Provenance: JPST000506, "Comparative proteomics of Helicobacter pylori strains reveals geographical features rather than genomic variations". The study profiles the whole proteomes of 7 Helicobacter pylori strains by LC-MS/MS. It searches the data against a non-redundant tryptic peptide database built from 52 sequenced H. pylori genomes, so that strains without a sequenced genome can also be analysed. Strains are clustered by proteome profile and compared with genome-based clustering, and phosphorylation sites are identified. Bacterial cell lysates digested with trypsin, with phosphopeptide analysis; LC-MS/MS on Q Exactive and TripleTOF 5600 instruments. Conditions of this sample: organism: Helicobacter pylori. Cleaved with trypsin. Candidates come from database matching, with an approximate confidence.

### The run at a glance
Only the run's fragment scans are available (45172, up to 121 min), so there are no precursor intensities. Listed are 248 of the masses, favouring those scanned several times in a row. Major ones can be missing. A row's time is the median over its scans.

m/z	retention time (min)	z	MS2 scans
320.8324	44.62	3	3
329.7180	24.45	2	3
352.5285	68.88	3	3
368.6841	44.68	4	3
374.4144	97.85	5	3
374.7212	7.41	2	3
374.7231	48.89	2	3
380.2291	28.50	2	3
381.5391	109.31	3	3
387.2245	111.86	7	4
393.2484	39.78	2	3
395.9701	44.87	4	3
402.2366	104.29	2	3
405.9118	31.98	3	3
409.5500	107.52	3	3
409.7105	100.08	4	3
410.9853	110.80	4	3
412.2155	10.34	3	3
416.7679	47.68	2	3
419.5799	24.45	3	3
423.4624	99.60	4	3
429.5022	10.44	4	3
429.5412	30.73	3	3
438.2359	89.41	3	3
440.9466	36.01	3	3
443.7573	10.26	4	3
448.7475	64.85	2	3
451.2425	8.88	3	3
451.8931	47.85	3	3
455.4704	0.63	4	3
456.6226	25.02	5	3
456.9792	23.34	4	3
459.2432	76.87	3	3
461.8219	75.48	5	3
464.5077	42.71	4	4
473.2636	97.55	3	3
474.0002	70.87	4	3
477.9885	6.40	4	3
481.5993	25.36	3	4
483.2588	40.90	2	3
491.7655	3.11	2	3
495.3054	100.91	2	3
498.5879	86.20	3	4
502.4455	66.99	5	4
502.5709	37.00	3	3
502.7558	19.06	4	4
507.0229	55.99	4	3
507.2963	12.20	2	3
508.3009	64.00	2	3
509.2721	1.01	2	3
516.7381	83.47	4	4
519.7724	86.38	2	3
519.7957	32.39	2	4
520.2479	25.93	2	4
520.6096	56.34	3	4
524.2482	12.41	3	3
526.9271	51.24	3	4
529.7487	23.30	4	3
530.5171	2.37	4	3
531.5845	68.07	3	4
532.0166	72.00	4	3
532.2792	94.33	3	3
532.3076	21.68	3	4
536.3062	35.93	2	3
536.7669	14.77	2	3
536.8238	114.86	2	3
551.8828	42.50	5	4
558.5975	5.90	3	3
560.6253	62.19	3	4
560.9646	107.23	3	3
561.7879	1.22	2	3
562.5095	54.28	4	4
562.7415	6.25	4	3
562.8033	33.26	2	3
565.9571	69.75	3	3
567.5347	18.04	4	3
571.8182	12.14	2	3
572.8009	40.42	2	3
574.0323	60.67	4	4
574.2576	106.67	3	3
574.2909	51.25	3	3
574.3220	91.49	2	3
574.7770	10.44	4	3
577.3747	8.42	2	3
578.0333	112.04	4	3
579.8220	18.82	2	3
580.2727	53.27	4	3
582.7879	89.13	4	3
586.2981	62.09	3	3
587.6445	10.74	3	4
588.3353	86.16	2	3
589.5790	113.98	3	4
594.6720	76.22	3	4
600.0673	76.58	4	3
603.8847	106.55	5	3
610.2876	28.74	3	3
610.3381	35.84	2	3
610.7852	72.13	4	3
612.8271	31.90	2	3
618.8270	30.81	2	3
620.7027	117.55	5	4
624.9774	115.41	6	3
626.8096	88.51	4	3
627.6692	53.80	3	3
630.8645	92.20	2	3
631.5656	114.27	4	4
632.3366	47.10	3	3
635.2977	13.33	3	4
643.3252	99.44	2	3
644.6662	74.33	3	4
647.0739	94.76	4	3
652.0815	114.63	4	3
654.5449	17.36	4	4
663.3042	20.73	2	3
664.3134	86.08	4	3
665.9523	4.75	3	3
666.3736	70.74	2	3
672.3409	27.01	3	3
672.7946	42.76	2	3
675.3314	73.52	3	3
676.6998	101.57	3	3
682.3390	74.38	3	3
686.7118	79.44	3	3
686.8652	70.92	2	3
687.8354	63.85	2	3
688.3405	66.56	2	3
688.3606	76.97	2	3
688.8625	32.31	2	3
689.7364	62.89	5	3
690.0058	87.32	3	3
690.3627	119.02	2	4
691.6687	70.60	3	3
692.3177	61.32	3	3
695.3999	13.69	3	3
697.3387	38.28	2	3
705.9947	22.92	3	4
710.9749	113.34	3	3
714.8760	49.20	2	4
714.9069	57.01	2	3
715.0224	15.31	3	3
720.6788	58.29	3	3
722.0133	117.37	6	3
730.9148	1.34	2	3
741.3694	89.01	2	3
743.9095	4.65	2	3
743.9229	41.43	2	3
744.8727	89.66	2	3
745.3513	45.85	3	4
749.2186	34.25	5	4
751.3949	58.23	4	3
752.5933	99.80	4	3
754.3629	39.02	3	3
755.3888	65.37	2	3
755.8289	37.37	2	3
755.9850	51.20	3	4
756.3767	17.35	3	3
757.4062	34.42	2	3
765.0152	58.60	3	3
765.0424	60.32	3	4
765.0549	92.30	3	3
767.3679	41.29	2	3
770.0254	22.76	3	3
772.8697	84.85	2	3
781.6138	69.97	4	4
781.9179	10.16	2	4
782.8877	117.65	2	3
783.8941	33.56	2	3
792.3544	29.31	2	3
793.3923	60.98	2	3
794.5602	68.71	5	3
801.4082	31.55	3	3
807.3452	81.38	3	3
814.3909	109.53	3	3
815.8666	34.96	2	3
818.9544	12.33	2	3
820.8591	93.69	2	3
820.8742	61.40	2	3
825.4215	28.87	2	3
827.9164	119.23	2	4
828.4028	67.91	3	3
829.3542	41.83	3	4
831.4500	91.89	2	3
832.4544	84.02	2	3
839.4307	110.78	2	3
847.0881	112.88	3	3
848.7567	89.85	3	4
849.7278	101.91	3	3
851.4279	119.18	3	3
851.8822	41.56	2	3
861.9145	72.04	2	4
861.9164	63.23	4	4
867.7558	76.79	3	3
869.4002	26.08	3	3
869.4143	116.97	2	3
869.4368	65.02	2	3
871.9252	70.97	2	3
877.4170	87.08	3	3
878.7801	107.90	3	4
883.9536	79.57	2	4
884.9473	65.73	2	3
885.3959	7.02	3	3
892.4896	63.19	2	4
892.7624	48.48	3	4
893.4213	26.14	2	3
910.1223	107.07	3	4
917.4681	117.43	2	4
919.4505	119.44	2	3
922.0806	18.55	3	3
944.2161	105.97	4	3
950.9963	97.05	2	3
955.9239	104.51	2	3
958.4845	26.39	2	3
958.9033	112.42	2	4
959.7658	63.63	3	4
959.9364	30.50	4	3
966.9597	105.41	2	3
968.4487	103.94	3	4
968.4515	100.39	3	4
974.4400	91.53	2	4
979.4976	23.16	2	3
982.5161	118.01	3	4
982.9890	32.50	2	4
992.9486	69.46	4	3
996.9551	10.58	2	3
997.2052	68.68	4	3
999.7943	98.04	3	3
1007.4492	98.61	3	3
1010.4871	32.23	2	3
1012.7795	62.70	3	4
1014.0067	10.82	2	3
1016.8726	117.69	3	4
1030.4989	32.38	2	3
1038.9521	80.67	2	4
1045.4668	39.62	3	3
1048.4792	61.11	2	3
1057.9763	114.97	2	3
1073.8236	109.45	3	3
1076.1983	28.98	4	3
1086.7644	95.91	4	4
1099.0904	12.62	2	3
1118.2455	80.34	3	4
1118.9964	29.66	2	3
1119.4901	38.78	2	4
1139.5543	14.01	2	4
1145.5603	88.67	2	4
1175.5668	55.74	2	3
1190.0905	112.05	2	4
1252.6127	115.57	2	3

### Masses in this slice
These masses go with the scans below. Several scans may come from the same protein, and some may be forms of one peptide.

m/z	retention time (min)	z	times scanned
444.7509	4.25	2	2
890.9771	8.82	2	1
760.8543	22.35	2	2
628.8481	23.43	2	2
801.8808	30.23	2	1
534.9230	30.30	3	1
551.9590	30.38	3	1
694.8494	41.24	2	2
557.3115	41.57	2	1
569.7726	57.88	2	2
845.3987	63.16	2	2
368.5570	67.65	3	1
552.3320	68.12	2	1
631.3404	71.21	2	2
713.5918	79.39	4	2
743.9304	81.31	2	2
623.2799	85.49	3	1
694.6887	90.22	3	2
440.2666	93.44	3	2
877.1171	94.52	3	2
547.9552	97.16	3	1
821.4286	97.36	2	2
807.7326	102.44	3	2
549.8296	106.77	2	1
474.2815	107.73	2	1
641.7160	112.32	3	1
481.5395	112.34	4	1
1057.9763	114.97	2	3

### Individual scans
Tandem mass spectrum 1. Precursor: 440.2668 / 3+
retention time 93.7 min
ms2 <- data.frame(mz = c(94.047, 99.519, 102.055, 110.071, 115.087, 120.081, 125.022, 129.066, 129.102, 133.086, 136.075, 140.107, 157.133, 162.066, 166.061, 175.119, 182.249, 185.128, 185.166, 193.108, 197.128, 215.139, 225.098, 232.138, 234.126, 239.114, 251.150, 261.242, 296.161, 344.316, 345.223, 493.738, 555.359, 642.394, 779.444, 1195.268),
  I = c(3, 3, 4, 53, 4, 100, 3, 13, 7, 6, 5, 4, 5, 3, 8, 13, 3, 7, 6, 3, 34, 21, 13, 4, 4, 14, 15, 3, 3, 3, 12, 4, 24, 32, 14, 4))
Fragment matches: 175.119 (y1), 232.138 (y2), 345.223 (y3), 555.359 (y5), 642.394 (y6), 779.444 (y7), 296.161 (b3-H2O), 102.055 (a1), 215.139 (a2), 110.071 (imm H)
Top hit: EIALIHSPLLGR
ID confidence: very strong
Source protein: a variant or close relative of UDP-N-acetylmuramoyl-L-alanyl-D-glutamate--2,6-diaminopimelate ligase (murE, O26027)

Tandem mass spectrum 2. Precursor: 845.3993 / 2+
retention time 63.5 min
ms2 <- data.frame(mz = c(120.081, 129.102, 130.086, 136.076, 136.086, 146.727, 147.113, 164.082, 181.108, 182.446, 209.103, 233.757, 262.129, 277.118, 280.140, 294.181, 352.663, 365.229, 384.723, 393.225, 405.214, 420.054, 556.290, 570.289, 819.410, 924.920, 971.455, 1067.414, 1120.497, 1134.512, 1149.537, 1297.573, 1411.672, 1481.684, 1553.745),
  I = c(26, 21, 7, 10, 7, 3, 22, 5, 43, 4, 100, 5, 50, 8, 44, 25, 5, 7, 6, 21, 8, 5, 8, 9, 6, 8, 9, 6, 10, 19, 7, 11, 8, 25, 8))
Fragment matches: 147.113 (y1), 294.181 (y2), 570.289 (y4), 971.455 (y8), 1134.512 (y9), 1297.573 (y10), 1481.684 (y12), 209.103 (b2), 280.140 (b3), 393.225 (b4), 556.290 (b5), 1120.497 (b10), 129.102 (y1-H2O), 130.086 (y1-NH3), 405.214 (y3-H2O), 262.129 (b3-H2O), 181.108 (a2), 365.229 (a4), 277.118 (int. FE), 120.081 (imm F), 136.076 (imm Y)
Top hit: HAALYYGESQFEFK
ID confidence: very strong
Source protein: Urease accessory protein UreE (ureE, A0A1Q9JC52)

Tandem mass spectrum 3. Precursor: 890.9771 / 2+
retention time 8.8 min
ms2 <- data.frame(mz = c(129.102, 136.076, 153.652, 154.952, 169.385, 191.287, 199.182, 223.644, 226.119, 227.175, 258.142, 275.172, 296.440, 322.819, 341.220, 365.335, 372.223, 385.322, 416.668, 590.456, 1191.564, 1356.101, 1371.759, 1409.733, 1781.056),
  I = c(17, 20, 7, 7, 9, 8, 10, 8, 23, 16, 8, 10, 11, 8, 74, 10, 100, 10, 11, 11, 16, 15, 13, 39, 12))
Fragment matches: no ion series assigned
Top hit: none found

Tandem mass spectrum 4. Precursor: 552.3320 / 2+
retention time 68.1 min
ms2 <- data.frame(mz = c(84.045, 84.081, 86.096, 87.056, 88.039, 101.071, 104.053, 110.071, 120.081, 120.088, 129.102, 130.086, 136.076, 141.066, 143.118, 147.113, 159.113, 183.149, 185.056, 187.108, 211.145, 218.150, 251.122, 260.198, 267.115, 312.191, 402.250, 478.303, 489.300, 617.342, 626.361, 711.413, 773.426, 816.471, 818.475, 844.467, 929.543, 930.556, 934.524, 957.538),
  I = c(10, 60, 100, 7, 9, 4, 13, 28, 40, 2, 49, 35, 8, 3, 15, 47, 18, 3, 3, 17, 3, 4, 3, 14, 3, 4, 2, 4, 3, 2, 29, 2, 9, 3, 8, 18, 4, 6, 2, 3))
Fragment matches: 147.113 (y1), 260.198 (y2), 478.303 (y4), 626.361 (b6), 773.426 (b7), 844.467 (b8), 129.102 (y1-H2O), 130.086 (y1-NH3), 929.543 (y9-H2O), 816.471 (a8), 84.081 (imm K-NH3), 86.096 (imm L/I), 88.039 (imm D), 120.081 (imm F)
Top hit: RIAGLDFALK
ID confidence: strong
Source protein: UDP-N-acetylmuramoyl-L-alanyl-D-glutamate--2,6-diaminopimelate ligase (murE, O26027)

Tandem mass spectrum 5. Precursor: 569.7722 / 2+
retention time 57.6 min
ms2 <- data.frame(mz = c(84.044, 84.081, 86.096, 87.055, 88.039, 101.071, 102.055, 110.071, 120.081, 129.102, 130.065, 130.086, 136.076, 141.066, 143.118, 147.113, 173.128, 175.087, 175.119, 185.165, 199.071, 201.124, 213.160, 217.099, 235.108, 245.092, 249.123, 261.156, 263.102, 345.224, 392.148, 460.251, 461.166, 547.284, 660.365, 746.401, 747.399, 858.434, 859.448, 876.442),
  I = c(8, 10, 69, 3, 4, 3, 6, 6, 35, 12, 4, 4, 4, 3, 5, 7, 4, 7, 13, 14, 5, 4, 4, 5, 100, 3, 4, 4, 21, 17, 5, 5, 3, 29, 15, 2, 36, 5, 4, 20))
Fragment matches: 175.119 (y1), 345.224 (y3), 460.251 (y4), 547.284 (y5), 660.365 (y6), 747.399 (y7), 876.442 (y8), 263.102 (b2), 392.148 (b3), 858.434 (y8-H2O), 245.092 (b2-H2O), 461.166 (b4-H2O), 88.039 (a1), 235.108 (a2), 173.128 (int. SL-CO), 201.124 (int. SL), 84.044 (imm E-H2O), 86.096 (imm L/I), 102.055 (imm E), 120.081 (imm F)
Top hit: DFESLSDAVR
ID confidence: very strong
Source protein: Glucokinase (glk, A0A1Q2QKB4)

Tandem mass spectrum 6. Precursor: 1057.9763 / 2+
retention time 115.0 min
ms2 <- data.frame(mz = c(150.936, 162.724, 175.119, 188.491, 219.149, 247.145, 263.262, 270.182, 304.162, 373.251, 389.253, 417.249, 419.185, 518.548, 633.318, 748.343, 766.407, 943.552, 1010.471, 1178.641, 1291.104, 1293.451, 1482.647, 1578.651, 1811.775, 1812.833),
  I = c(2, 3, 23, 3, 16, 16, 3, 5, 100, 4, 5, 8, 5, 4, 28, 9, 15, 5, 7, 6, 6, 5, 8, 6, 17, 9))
Fragment matches: 175.119 (y1), 419.185 (y3), 633.318 (y5), 748.343 (y6), 247.145 (b2), 304.162 (b3), 417.249 (b4), 766.407 (b7), 1010.471 (b9), 1482.647 (b13), 1811.775 (b16), 219.149 (a2), 389.253 (a4), 270.182 (int. VGL)
Top hit: FVGLVIDEDNQDDLTDER, carrying a sodium ion in place of a proton (+21.982 Da) at an undetermined site
ID confidence: strong
Source protein: Flavodoxin (fldA, Q9ZK53)

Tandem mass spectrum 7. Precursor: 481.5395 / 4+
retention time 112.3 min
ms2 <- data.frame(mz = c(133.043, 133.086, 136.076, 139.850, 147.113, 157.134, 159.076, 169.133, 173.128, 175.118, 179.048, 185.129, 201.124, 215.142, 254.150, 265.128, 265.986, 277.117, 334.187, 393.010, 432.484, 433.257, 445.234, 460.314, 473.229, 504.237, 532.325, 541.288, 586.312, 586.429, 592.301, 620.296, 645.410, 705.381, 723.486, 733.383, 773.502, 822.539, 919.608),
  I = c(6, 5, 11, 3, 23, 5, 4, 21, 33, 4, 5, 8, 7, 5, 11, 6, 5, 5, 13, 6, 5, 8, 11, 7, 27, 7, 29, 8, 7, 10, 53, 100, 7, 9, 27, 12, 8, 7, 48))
Fragment matches: 147.113 (y1), 586.429 (y5), 723.486 (y6), 919.608 (y8), 473.229 (b5), 620.296 (b6), 733.383 (b7), 445.234 (a5), 592.301 (a6), 157.134 (int. LA-CO), 159.076 (int. AS), 173.128 (int. SI-CO), 185.129 (int. LA), 201.124 (int. SI), 334.187 (int. PVH), 433.257 (int. PVHV), 532.325 (int. PVHVV), 645.410 (int. PVHVVL)
Top hit: GRMGAFLASIPVHVVLKK
ID confidence: strong
Source protein: Glucokinase (glk, A0A1Q2QKB4)

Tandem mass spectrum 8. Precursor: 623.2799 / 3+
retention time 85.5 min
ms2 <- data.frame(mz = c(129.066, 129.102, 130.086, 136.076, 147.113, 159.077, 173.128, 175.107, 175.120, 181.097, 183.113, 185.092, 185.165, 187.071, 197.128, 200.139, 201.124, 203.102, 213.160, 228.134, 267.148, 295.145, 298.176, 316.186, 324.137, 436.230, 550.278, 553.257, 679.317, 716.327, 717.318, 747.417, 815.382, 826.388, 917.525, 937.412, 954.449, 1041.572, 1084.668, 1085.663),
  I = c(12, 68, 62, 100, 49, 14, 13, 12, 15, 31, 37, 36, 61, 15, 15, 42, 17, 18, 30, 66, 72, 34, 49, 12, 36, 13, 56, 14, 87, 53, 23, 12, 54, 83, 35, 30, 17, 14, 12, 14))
Fragment matches: 175.120 (y1), 436.230 (y3), 550.278 (y4), 679.317 (y5), 826.388 (y6), 954.449 (y7), 295.145 (b2), 937.412 (y7-NH3), 267.148 (a2)
Top hit: FFASSSTGEQFENNFR
ID confidence: strong
Source protein: Type II restriction endonuclease (F7218_02700, A0A7K1NZD8)

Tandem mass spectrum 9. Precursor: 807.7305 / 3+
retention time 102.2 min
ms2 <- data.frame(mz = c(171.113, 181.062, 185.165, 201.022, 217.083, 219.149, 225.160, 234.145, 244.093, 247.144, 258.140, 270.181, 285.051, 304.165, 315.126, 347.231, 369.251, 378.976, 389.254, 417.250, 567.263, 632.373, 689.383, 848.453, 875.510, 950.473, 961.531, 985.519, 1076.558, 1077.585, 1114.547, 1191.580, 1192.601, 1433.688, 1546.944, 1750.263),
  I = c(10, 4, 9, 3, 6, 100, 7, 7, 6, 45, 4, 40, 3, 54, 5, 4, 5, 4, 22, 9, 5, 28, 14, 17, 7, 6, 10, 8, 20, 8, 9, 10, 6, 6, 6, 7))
Against scan 6, this peptide measures about 306.23 Da heavier. The peaks in common include scan 6's b2, b3 and b4.
Fragment matches: 234.145 (y2), 347.231 (y3), 632.373 (y5), 848.453 (y7), 961.531 (y8), 1076.558 (y9), 1191.580 (y10), 1433.688 (y12), 247.144 (b2), 304.165 (b3), 417.250 (b4), 219.149 (a2), 389.254 (a4), 171.113 (int. GL), 217.083 (int. TD), 244.093 (int. QD), 270.181 (int. VGL), 369.251 (int. VGLV)
Top hit: FVGLVIDEDNQDDLTDERISK
ID confidence: very strong
Source protein: a variant or close relative of Flavodoxin (fldA, Q9ZK53)

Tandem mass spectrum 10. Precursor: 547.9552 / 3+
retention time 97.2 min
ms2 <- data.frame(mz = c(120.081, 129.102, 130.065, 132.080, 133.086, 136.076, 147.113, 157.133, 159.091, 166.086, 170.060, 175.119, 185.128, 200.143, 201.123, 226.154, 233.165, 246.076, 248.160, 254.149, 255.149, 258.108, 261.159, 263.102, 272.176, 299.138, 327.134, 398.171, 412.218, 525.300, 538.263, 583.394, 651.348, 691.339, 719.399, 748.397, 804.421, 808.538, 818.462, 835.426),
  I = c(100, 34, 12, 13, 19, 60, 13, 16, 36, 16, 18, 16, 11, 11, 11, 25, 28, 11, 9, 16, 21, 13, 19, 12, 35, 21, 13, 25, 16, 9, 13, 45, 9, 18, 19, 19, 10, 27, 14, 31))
Fragment matches: 147.113 (y1), 248.160 (y2), 719.399 (y6), 818.462 (y7), 327.134 (b2), 398.171 (b3), 129.102 (y1-H2O), 299.138 (a2), 136.076 (imm Y)
Top hit: YYAINQAVEQTLTK
ID confidence: strong
Source protein: Lipoprotein (HPATCC43504_00154, A0AAD1DAB6)

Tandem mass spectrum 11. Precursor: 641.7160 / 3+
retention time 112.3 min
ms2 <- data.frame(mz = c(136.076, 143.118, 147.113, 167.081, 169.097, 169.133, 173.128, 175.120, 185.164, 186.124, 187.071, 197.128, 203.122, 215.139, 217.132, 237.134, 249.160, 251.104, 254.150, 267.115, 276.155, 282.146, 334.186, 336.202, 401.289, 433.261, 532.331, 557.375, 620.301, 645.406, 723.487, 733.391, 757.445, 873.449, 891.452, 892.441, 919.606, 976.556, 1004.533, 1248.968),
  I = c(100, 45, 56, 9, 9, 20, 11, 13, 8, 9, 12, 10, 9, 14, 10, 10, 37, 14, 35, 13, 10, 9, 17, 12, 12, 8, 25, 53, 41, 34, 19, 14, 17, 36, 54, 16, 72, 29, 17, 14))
The same neutral mass as scan 7, at another charge and at about the same time. The peaks in common include scan 7's b6, b7, y1, y6 and y8.
Fragment matches: 147.113 (y1), 723.487 (y6), 919.606 (y8), 620.301 (b6), 733.391 (b7), 891.452 (b9), 1004.533 (b10), 873.449 (b9-H2O), 334.186 (int. PVH), 336.202 (int. VHV), 645.406 (int. PVHVVL)
Top hit: GRMGAFLASIPVHVVLKK
ID confidence: strong
Source protein: Glucokinase (glk, A0A1Q2QKB4)

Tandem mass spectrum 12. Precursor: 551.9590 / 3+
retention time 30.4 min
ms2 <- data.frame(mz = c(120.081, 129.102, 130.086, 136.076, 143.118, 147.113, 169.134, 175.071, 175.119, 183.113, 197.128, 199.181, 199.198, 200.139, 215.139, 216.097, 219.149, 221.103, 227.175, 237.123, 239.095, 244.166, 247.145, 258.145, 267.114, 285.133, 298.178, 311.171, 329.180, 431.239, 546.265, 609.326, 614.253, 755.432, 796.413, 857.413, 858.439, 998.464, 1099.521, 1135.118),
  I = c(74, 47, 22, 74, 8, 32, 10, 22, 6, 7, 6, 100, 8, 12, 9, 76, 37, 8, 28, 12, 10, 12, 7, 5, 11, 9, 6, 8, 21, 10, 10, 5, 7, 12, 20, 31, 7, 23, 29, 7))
Fragment matches: 147.113 (y1), 431.239 (y3), 546.265 (y4), 796.413 (y6), 998.464 (y8), 1099.521 (y9), 227.175 (b2), 129.102 (y1-H2O), 130.086 (y1-NH3), 199.181 (a2), 197.128 (int. LT-H2O), 215.139 (int. LT), 216.097 (int. TN), 285.133 (int. FH), 311.171 (int. LTN-H2O), 329.180 (int. LTN), 120.081 (imm F)
Top hit: ILTNITSDHLDFHK
ID confidence: strong
Source protein: a variant or close relative of UDP-N-acetylmuramoyl-L-alanyl-D-glutamate--2,6-diaminopimelate ligase (murE, O26027)

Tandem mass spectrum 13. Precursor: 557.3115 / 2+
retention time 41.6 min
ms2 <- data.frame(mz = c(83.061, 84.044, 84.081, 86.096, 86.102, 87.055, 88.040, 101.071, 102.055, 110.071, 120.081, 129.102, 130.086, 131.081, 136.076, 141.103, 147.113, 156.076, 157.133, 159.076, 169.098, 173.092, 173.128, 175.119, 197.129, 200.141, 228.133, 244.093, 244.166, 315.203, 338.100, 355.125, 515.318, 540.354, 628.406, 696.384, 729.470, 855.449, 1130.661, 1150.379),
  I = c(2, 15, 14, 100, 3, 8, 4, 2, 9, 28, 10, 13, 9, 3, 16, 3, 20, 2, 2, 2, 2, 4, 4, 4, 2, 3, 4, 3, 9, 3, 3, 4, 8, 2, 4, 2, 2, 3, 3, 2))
Fragment matches: 147.113 (y1), 244.166 (y2), 315.203 (y3), 515.318 (y5), 628.406 (y6), 244.093 (b2), 129.102 (y1-H2O), 130.086 (y1-NH3), 355.125 (b3-H2O), 102.055 (a1), 141.103 (int. AP-CO), 169.098 (int. AP), 84.044 (imm E-H2O), 84.081 (imm K-NH3), 86.096 (imm L/I), 87.055 (imm N)
Top hit: ENEILSIAPK
ID confidence: weak
Lower-ranked matches: ENELLSIAPK (weak)
Leucine and isoleucine cannot be told apart here.
Source protein: Outer membrane protein HefG (BB451_04130, A0AB73RCA1)

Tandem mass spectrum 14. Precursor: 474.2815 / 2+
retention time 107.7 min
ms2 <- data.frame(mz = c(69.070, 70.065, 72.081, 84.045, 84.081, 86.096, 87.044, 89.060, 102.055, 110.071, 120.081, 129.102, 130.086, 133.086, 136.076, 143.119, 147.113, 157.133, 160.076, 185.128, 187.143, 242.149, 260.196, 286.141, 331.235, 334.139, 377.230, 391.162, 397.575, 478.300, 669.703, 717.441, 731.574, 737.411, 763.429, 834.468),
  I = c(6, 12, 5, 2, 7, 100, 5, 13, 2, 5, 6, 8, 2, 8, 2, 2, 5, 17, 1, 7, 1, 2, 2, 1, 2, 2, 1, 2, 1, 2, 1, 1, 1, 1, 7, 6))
Against scan 4, this peptide measures about 156.10 Da lighter. Recurring here: scan 4's y1, y2 and y4.
Fragment matches: 147.113 (y1), 260.196 (y2), 331.235 (y3), 478.300 (y4), 763.429 (y7), 834.468 (y8), 185.128 (b2), 242.149 (b3), 129.102 (y1-H2O), 130.086 (y1-NH3), 157.133 (a2), 334.139 (int. DFA), 84.081 (imm K-NH3), 86.096 (imm L/I), 120.081 (imm F)
Top hit: IAGLDFALK
ID confidence: very strong
Source protein: UDP-N-acetylmuramoyl-L-alanyl-D-glutamate--2,6-diaminopimelate ligase (murE, O26027)

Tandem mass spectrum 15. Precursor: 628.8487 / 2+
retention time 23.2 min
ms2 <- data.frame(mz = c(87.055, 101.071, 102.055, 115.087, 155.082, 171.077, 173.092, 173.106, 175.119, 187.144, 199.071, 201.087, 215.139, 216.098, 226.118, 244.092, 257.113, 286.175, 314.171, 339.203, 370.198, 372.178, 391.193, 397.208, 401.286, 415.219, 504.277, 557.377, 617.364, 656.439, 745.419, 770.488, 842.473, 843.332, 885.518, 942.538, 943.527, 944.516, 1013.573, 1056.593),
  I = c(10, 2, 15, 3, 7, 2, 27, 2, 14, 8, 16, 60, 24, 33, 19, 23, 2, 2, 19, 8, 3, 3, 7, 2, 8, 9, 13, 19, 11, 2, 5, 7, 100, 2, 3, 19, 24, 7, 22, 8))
Fragment matches: 175.119 (y1), 391.193 (y3), 504.277 (y4), 617.364 (y5), 745.419 (y6), 842.473 (y7), 943.527 (y8), 201.087 (b2), 314.171 (b3), 415.219 (b4), 397.208 (b4-H2O), 173.092 (a2), 286.175 (a3), 187.144 (int. LT-CO), 215.139 (int. LT), 226.118 (int. PQ), 339.203 (int. PQI), 101.071 (imm Q), 102.055 (imm E)
Top hit: AELTPQIISER
ID confidence: very strong
Source protein: Glucokinase (glk, A0A1Q2QKB4)

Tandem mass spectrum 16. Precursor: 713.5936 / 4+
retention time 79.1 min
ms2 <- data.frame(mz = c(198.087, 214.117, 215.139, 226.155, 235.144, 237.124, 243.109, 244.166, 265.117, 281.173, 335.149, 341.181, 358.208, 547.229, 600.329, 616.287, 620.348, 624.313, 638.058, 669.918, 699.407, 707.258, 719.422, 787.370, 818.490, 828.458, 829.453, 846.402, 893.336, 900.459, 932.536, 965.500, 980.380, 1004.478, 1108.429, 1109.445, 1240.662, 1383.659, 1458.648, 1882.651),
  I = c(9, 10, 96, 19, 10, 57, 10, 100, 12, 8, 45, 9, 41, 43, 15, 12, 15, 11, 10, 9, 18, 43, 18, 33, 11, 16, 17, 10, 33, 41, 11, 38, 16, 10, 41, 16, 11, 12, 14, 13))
Fragment matches: 244.166 (y2), 358.208 (y3), 600.329 (y5), 699.407 (y6), 828.458 (y7), 965.500 (y8), 215.139 (b2), 226.155 (y2-H2O), 341.181 (y3-NH3)
Top hit: TLTYQNHTYSFLSDNTHEVLENPK
ID confidence: strong
Source protein: UDP-N-acetylmuramoyl-L-alanyl-D-glutamate--2,6-diaminopimelate ligase (murE, O26027)

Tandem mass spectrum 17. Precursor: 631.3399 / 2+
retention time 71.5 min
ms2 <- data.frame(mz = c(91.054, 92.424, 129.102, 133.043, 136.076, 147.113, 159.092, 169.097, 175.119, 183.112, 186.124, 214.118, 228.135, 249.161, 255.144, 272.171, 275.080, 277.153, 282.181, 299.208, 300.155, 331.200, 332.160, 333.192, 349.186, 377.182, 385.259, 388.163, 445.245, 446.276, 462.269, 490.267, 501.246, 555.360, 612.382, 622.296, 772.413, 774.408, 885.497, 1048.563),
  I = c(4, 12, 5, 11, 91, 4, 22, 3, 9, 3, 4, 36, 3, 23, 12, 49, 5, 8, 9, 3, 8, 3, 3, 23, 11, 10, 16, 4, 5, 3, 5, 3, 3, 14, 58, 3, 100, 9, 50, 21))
Fragment matches: 175.119 (y1), 272.171 (y2), 385.259 (y3), 555.360 (y5), 612.382 (y6), 772.413 (y7), 885.497 (y8), 1048.563 (y9), 214.118 (b3), 377.182 (b4), 490.267 (b5), 255.144 (y2-NH3), 186.124 (a3), 349.186 (a4), 462.269 (a5), 228.135 (int. GGI), 249.161 (int. YL-CO), 275.080 (int. C(+57.02)GG), 277.153 (int. YL), 388.163 (int. LC(+57.02)GG), 133.043 (imm C(cam)), 136.076 (imm Y)
Top hit: GGVYLC(+57.02)GGIIPR
ID confidence: very strong
Source protein: Glucokinase (glk, A0A1Q2QKB4)

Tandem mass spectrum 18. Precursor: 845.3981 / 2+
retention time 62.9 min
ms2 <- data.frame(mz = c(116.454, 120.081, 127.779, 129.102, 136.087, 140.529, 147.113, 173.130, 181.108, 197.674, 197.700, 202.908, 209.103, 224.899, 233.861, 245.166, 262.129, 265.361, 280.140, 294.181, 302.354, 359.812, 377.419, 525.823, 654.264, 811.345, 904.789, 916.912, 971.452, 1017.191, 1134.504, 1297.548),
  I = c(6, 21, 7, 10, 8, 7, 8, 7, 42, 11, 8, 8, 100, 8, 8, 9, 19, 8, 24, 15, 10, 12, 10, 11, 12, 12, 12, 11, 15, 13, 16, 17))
Same precursor as scan 2. Recurring here: that scan's b2, b3, y1, y2, y8 and y9.
Fragment matches: 147.113 (y1), 294.181 (y2), 971.452 (y8), 1134.504 (y9), 209.103 (b2), 280.140 (b3), 129.102 (y1-H2O), 262.129 (b3-H2O), 181.108 (a2), 120.081 (imm F)
Top hit: HAALYYGESQFEFK
ID confidence: very strong
Source protein: Urease accessory protein UreE (ureE, A0A1Q9JC52)

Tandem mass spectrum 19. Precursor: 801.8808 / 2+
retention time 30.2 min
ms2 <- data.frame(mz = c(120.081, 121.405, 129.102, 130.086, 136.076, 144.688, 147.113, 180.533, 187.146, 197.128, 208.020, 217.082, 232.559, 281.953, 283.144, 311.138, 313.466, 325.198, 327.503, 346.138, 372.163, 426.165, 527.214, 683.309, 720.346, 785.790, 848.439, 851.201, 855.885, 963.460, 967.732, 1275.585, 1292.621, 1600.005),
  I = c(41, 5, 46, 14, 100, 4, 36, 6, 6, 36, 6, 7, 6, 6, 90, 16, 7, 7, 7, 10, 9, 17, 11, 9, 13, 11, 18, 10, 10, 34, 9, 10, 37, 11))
Fragment matches: 147.113 (y1), 720.346 (y6), 848.439 (y7), 963.460 (y8), 1292.621 (y11), 311.138 (b2), 426.165 (b3), 527.214 (b4), 129.102 (y1-H2O), 130.086 (y1-NH3), 1275.585 (y11-NH3), 283.144 (a2), 217.082 (int. DT), 120.081 (imm F), 136.076 (imm Y)
Top hit: YFDTLDKDEESLK
ID confidence: very strong
Source protein: Type II restriction endonuclease (F7218_02700, A0A7K1NZD8)

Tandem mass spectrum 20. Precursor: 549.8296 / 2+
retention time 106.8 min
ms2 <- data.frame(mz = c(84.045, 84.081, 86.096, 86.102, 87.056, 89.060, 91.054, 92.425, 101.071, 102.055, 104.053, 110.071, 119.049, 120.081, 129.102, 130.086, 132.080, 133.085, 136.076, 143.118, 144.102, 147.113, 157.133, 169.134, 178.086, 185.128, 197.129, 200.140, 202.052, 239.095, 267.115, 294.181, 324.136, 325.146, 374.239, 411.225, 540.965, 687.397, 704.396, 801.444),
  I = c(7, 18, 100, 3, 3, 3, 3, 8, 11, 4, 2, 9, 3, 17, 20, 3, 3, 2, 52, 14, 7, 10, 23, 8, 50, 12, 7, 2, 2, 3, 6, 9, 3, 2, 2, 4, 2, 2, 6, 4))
Fragment matches: 147.113 (y1), 374.239 (y3), 687.397 (y6), 801.444 (y7), 185.128 (b2), 129.102 (y1-H2O), 130.086 (y1-NH3), 157.133 (a2), 84.045 (imm E-H2O), 84.081 (imm K-NH3), 86.096 (imm L/I), 87.056 (imm N), 102.055 (imm E)
Top hit: AILNALENLK
ID confidence: moderate
Source protein: UDP-N-acetylmuramoyl-L-alanyl-D-glutamate--2,6-diaminopimelate ligase (murE, O26027), if the peptide is right

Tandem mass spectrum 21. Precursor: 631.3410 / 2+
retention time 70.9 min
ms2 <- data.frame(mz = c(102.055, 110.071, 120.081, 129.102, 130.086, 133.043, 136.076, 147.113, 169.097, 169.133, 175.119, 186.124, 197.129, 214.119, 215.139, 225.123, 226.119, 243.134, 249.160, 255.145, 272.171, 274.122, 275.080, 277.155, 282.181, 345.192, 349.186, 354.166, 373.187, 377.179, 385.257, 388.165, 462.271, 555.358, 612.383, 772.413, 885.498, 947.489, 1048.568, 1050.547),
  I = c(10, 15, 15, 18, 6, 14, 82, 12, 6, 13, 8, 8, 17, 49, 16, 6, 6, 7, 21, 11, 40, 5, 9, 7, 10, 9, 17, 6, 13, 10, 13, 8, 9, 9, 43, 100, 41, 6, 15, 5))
The same precursor as scan 17. Recurring here: scan 17's y1, y2, y3, y5, y6, y7, y8 and y9.
Fragment matches: 175.119 (y1), 272.171 (y2), 385.257 (y3), 555.358 (y5), 612.383 (y6), 772.413 (y7), 885.498 (y8), 1048.568 (y9), 214.119 (b3), 377.179 (b4), 255.145 (y2-NH3), 186.124 (a3), 349.186 (a4), 249.160 (int. YL-CO), 274.122 (int. LC(+57.02)), 275.080 (int. C(+57.02)GG), 277.155 (int. YL), 388.165 (int. LC(+57.02)GG), 133.043 (imm C(cam)), 136.076 (imm Y)
Top hit: GGVYLC(+57.02)GGIIPR
ID confidence: very strong
Source protein: Glucokinase (glk, A0A1Q2QKB4)

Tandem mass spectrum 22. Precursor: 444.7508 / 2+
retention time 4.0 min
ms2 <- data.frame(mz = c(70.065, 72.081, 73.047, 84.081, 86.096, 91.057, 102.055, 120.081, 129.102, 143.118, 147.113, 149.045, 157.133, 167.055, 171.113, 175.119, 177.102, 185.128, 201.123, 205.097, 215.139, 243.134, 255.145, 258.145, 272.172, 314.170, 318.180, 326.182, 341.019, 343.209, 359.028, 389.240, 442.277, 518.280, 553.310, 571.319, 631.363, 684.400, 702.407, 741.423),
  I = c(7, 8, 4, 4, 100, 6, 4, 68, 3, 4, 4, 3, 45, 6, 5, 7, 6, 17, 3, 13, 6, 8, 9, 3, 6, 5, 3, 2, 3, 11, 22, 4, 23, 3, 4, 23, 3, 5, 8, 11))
Fragment matches: 175.119 (y1), 272.172 (y2), 343.209 (y3), 442.277 (y4), 571.319 (y5), 684.400 (y6), 741.423 (y7), 205.097 (b2), 318.180 (b3), 255.145 (y2-NH3), 326.182 (y3-NH3), 553.310 (y5-H2O), 177.102 (a2), 143.118 (int. GL-CO), 171.113 (int. GL), 215.139 (int. LE-CO), 243.134 (int. LE), 70.065 (imm P), 72.081 (imm V), 86.096 (imm L/I), 102.055 (imm E), 120.081 (imm F)
Top hit: FGLEVAPR
ID confidence: very strong
Source protein: Glucokinase (glk, A0A1Q2QKB4)

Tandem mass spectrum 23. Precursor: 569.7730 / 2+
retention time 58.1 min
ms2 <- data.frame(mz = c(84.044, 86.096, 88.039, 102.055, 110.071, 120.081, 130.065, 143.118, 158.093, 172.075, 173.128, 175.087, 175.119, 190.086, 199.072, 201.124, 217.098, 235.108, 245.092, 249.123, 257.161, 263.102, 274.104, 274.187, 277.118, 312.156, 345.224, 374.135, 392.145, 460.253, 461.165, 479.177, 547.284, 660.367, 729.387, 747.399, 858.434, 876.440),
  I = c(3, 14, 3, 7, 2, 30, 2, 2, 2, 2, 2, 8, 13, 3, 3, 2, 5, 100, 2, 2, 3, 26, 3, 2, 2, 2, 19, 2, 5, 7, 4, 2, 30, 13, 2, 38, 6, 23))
Same precursor as scan 5. Shared peaks include scan 5's b3, y1, y3, y4, y5, y6, y7 and y8.
Fragment matches: 175.119 (y1), 274.187 (y2), 345.224 (y3), 460.253 (y4), 547.284 (y5), 660.367 (y6), 747.399 (y7), 876.440 (y8), 263.102 (b2), 392.145 (b3), 479.177 (b4), 158.093 (y1-NH3), 257.161 (y2-NH3), 729.387 (y7-H2O), 858.434 (y8-H2O), 245.092 (b2-H2O), 374.135 (b3-H2O), 461.165 (b4-H2O), 88.039 (a1), 235.108 (a2), 173.128 (int. SL-CO), 201.124 (int. SL), 249.123 (int. FE-CO), 274.104 (int. SDA), 277.118 (int. FE), 84.044 (imm E-H2O), 86.096 (imm L/I), 102.055 (imm E), 120.081 (imm F)
Top hit: DFESLSDAVR
ID confidence: very strong
Source protein: Glucokinase (glk, A0A1Q2QKB4)

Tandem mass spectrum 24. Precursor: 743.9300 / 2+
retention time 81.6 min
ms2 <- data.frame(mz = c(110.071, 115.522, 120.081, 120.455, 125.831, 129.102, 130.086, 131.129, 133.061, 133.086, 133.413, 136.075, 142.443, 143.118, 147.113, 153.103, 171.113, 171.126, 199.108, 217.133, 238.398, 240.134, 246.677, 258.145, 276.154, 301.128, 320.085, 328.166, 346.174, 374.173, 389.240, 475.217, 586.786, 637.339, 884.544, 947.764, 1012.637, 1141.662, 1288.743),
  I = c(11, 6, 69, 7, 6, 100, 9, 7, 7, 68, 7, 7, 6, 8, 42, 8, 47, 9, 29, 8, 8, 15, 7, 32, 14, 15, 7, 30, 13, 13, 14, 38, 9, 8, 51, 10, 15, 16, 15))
Fragment matches: 147.113 (y1), 276.154 (y2), 389.240 (y3), 884.544 (y8), 1012.637 (y9), 1141.662 (y10), 1288.743 (y11), 199.108 (b2), 346.174 (b3), 475.217 (b4), 129.102 (y1-H2O), 130.086 (y1-NH3), 258.145 (y2-H2O), 328.166 (b3-H2O), 171.113 (a2), 374.173 (int. PFE), 120.081 (imm F)
Top hit: TPFEKPTLALLEK
ID confidence: very strong
Source protein: Urease accessory protein UreE (ureE, A0A1Q9JC52)

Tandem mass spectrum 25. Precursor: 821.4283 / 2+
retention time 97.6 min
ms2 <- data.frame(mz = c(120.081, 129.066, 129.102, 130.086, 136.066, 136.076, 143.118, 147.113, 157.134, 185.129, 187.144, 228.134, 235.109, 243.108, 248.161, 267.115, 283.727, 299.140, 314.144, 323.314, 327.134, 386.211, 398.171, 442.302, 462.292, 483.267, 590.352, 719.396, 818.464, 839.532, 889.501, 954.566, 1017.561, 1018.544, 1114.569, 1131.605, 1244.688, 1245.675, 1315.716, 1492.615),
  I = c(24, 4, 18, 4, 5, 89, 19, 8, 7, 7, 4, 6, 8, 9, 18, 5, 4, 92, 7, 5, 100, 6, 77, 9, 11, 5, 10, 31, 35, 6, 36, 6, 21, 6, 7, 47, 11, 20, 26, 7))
The same neutral mass as scan 10, at another charge and at about the same time. Shared peaks include that scan's b2, b3, y1, y2, y6 and y7.
Fragment matches: 147.113 (y1), 248.161 (y2), 462.292 (y4), 590.352 (y5), 719.396 (y6), 818.464 (y7), 889.501 (y8), 1017.561 (y9), 1131.605 (y10), 1244.688 (y11), 1315.716 (y12), 327.134 (b2), 398.171 (b3), 129.102 (y1-H2O), 130.086 (y1-NH3), 1114.569 (y10-NH3), 299.140 (a2), 157.134 (int. AI-CO), 185.129 (int. AI), 228.134 (int. IN), 235.109 (int. YA), 243.108 (int. NQ), 314.144 (int. NQA), 136.076 (imm Y)
Top hit: YYAINQAVEQTLTK
ID confidence: very strong
Source protein: Lipoprotein (HPATCC43504_00154, A0AAD1DAB6)

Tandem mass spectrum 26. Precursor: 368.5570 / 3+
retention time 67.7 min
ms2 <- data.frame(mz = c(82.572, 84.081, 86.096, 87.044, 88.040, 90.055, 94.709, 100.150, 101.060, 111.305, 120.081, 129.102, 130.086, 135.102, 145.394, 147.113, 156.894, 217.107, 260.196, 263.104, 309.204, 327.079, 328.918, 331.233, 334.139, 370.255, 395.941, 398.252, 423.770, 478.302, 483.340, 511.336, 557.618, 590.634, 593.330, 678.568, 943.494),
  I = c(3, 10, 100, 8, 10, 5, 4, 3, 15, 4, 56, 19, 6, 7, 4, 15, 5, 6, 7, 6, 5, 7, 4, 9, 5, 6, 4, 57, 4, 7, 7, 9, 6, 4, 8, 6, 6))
Same neutral mass as scan 4, at another charge and at about the same time. Shared peaks include scan 4's y1, y2 and y4.
Fragment matches: 147.113 (y1), 260.196 (y2), 331.233 (y3), 478.302 (y4), 593.330 (y5), 398.252 (b4), 511.336 (b5), 129.102 (y1-H2O), 130.086 (y1-NH3), 370.255 (a4), 483.340 (a5), 263.104 (int. DF), 334.139 (int. DFA), 84.081 (imm K-NH3), 86.096 (imm L/I), 88.040 (imm D), 120.081 (imm F)
Top hit: RIAGLDFALK
ID confidence: very strong
Source protein: UDP-N-acetylmuramoyl-L-alanyl-D-glutamate--2,6-diaminopimelate ligase (murE, O26027)

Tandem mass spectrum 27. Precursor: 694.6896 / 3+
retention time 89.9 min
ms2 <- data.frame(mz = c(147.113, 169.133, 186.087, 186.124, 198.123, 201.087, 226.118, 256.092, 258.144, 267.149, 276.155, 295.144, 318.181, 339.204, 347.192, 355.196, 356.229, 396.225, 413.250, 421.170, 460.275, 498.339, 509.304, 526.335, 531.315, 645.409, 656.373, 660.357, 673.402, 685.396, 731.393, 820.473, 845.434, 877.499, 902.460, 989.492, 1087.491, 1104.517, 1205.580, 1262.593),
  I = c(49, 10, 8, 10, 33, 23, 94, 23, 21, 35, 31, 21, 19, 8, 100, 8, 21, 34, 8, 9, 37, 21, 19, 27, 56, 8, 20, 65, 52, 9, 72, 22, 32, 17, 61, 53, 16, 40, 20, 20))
Fragment matches: 147.113 (y1), 276.155 (y2), 347.192 (y3), 460.275 (y4), 531.315 (y5), 660.357 (y6), 731.393 (y7), 845.434 (y8), 902.460 (y9), 989.492 (y10), 1104.517 (y11), 1205.580 (y12), 1262.593 (y13), 356.229 (b3), 413.250 (b4), 526.335 (b5), 673.402 (b6), 820.473 (b7), 877.499 (b8), 258.144 (y2-H2O), 1087.491 (y11-NH3), 226.118 (b2-NH3), 339.204 (b3-NH3), 396.225 (b4-NH3), 198.123 (b4-H2O²⁺), 509.304 (b5-NH3), 656.373 (b6-NH3), 498.339 (a5), 645.409 (a6), 186.087 (int. NA), 201.087 (int. AE), 267.149 (int. FF-CO), 295.144 (int. FF), 318.181 (int. GIF), 421.170 (int. FGTD)
Top hit: (+57.02)-GKIGIFFGTDSGNAEAIAEK
ID confidence: moderate
Lower-ranked matches: GK(+57.02)IGIFFGTDSGNAEAIAEK (very weak)
These differ only in where the modification sits.
Source protein: Flavodoxin (fldA, Q9ZK53), if the peptide is right

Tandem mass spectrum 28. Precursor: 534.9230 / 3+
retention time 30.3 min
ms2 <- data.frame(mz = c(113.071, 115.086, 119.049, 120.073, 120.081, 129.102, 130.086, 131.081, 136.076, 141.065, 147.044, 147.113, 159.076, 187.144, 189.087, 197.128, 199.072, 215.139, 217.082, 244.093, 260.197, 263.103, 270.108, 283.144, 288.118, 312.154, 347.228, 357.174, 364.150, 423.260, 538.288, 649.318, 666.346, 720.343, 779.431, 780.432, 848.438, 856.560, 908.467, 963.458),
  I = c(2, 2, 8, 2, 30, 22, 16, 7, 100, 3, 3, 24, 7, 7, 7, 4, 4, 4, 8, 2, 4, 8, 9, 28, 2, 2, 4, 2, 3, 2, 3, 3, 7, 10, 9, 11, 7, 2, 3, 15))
The same neutral mass as scan 19, in a different charge state and at about the same time. The peaks in common include that scan's y1, y6, y7 and y8.
Fragment matches: 147.113 (y1), 260.197 (y2), 347.228 (y3), 720.343 (y6), 848.438 (y7), 963.458 (y8), 129.102 (y1-H2O), 130.086 (y1-NH3), 283.144 (a2), 187.144 (int. TL-CO), 189.087 (int. DT-CO), 197.128 (int. TL-H2O), 199.072 (int. DT-H2O), 215.139 (int. TL), 217.082 (int. DT), 263.103 (int. FD), 364.150 (int. FDT), 120.081 (imm F), 136.076 (imm Y)
Top hit: YFDTLDKDEESLK
ID confidence: very strong
Source protein: Type II restriction endonuclease (F7218_02700, A0A7K1NZD8)

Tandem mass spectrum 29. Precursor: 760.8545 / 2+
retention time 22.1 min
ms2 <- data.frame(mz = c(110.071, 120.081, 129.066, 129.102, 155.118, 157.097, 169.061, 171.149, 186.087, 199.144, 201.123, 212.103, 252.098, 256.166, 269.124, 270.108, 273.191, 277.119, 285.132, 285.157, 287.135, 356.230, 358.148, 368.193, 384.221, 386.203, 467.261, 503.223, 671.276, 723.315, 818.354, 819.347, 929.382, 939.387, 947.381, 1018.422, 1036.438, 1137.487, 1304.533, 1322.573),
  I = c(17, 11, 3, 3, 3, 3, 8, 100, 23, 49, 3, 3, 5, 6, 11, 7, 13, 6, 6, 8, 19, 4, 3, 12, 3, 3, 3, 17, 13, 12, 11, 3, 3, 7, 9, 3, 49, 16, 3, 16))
Fragment matches: 503.223 (y4), 723.315 (y6), 939.387 (y8), 1036.438 (y9), 1137.487 (y10), 1322.573 (y12), 199.144 (b2), 256.166 (b3), 384.221 (b4), 1018.422 (y9-H2O), 1304.533 (y12-H2O), 467.261 (b5-H2O), 171.149 (a2), 356.230 (a4), 129.102 (int. VG-CO), 157.097 (int. VG), 186.087 (int. GQ), 269.124 (int. GQT-H2O), 277.119 (int. FE), 285.157 (int. VGQ), 287.135 (int. GQT), 358.148 (int. GYH), 386.203 (int. VGQT), 671.276 (int. PTDGYH), 110.071 (imm H), 120.081 (imm F)
Top hit: VVGQTPTDGYHFEA
ID confidence: very strong
Source protein: Flavodoxin (fldA, Q9ZK53)

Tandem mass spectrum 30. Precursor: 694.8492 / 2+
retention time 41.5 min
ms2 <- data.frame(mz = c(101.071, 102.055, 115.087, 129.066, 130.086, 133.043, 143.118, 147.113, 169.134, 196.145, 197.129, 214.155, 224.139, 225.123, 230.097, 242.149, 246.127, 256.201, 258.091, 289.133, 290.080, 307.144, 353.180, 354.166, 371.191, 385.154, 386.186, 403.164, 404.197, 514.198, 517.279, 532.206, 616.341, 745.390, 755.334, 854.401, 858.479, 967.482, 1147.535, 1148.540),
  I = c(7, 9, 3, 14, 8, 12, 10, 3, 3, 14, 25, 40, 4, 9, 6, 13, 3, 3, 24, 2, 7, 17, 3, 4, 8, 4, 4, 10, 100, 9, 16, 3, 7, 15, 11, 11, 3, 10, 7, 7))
Fragment matches: 147.113 (y1), 307.144 (y2), 404.197 (y3), 517.279 (y4), 616.341 (y5), 745.390 (y6), 858.479 (y7), 1147.535 (y9), 242.149 (b2), 371.191 (b3), 130.086 (y1-NH3), 289.133 (y2-H2O), 386.186 (y3-H2O), 224.139 (b2-H2O), 225.123 (b2-NH3), 353.180 (b3-H2O), 354.166 (b3-NH3), 514.198 (b4-NH3), 755.334 (b6-H2O), 854.401 (b7-H2O), 967.482 (b8-H2O), 101.071 (a1), 214.155 (a2), 230.097 (int. PC(+57.02)-CO), 258.091 (int. PC(+57.02)), 290.080 (int. EC(+57.02)), 385.154 (int. IEC(+57.02)-H2O), 403.164 (int. IEC(+57.02)), 532.206 (int. EC(+57.02)IE), 102.055 (imm E), 133.043 (imm C(cam)), 1148.540 (y9+i)
Top hit: QIEC(+57.02)IEVLPC(+57.02)K
ID confidence: very strong
Source protein: Glucokinase (glk, A0A1Q2QKB4)

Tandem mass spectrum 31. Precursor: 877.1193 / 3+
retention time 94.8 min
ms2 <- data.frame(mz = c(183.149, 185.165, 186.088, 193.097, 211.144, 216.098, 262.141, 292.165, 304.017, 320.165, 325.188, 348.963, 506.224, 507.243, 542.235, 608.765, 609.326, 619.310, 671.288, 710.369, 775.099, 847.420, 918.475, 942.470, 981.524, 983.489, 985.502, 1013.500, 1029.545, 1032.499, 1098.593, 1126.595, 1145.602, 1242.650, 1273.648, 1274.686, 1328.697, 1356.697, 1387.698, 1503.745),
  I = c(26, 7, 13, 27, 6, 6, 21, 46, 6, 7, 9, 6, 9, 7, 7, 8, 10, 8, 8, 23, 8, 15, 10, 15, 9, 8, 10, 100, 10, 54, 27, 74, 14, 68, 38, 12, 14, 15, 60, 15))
Fragment matches: 262.141 (y2), 609.326 (y5), 710.369 (y6), 847.420 (y7), 918.475 (y8), 1032.499 (y9), 1145.602 (y10), 1242.650 (y11), 1356.697 (y12), 1503.745 (y13), 942.470 (b8), 1013.500 (b9), 1126.595 (b10), 1273.648 (b11), 1387.698 (b12), 185.165 (a2), 985.502 (a9), 1098.593 (a10), 183.149 (int. PI-CO), 186.088 (int. NA), 211.144 (int. PI), 216.098 (int. TN), 325.188 (int. NPI)
Top hit: VINRDETNALFNPINAHTYALDK
ID confidence: very strong
Source protein: a variant or close relative of UDP-N-acetylmuramoyl-L-alanyl-D-glutamate--2,6-diaminopimelate ligase (murE, O26027)

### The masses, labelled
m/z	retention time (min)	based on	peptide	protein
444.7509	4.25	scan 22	FGLEVAPR	glk
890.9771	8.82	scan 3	unlabelled	-
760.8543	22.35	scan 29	VVGQTPTDGYHFEA	fldA
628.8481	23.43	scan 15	AELTPQIISER	glk
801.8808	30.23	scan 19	YFDTLDKDEESLK	Type II restriction endonuclease (A0A7K1NZD8)
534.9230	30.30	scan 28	YFDTLDKDEESLK	Type II restriction endonuclease (A0A7K1NZD8)
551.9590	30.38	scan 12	ILTNITSDHLDFHK	a variant or close relative of murE
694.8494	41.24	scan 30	QIEC(+57.02)IEVLPC(+57.02)K	glk
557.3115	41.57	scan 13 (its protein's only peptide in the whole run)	ENEILSIAPK (I or L uncertain)	Outer membrane protein HefG (A0AB73RCA1) (rests on one peptide)
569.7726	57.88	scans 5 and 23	DFESLSDAVR	glk
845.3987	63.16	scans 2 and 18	HAALYYGESQFEFK	ureE
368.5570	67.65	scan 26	RIAGLDFALK	murE
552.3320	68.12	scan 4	RIAGLDFALK	murE
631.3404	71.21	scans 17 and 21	GGVYLC(+57.02)GGIIPR	glk
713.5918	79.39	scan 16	TLTYQNHTYSFLSDNTHEVLENPK	murE
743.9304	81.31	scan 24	TPFEKPTLALLEK	ureE
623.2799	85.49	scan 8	FFASSSTGEQFENNFR	Type II restriction endonuclease (A0A7K1NZD8)
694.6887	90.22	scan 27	(+57.02)-GKIGIFFGTDSGNAEAIAEK (uncertain)	fldA, if the peptide is right
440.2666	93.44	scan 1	EIALIHSPLLGR	a variant or close relative of murE
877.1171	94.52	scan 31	VINRDETNALFNPINAHTYALDK	a variant or close relative of murE
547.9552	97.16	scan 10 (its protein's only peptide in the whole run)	YYAINQAVEQTLTK	Lipoprotein (A0AAD1DAB6) (rests on one peptide)
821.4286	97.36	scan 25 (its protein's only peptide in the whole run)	YYAINQAVEQTLTK	Lipoprotein (A0AAD1DAB6) (rests on one peptide)
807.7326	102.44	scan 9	FVGLVIDEDNQDDLTDERISK	a variant or close relative of fldA
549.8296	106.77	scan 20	AILNALENLK (uncertain)	murE, if the peptide is right
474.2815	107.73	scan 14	IAGLDFALK	murE
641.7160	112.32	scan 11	GRMGAFLASIPVHVVLKK	glk
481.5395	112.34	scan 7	GRMGAFLASIPVHVVLKK	glk
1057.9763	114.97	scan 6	FVGLVIDEDNQDDLTDER plus a sodium ion in place of a proton (+21.982 Da), site not determined	fldA

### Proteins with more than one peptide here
- Scans 1, 4, 12, 14, 16, 26 and 31: 6 peptides of UDP-N-acetylmuramoyl-L-alanyl-D-glutamate--2,6-diaminopimelate ligase (murE, O26027) or of its close relatives. Scan 20 may belong here too.
- Scans 2, 18 and 24: 2 peptides of Urease accessory protein UreE (ureE, A0A1Q9JC52). These scans cover residues 105-131 of its 173 residues.
- Scans 5, 7, 11, 15, 17, 21, 22, 23 and 30: 6 peptides of Glucokinase (glk, A0A1Q2QKB4). These scans cover residues 21-49, 225-235, 270-281 and 299-316 of its 336 residues.
- Scans 6, 9 and 29: 3 peptides of Flavodoxin (fldA, Q9ZK53) or of its close relatives. Scan 27 may belong here too.
- Scans 8, 19 and 28: 2 peptides of Type II restriction endonuclease (F7218_02700, A0A7K1NZD8). These scans cover residues 15-30 and 175-187 of its 243 residues.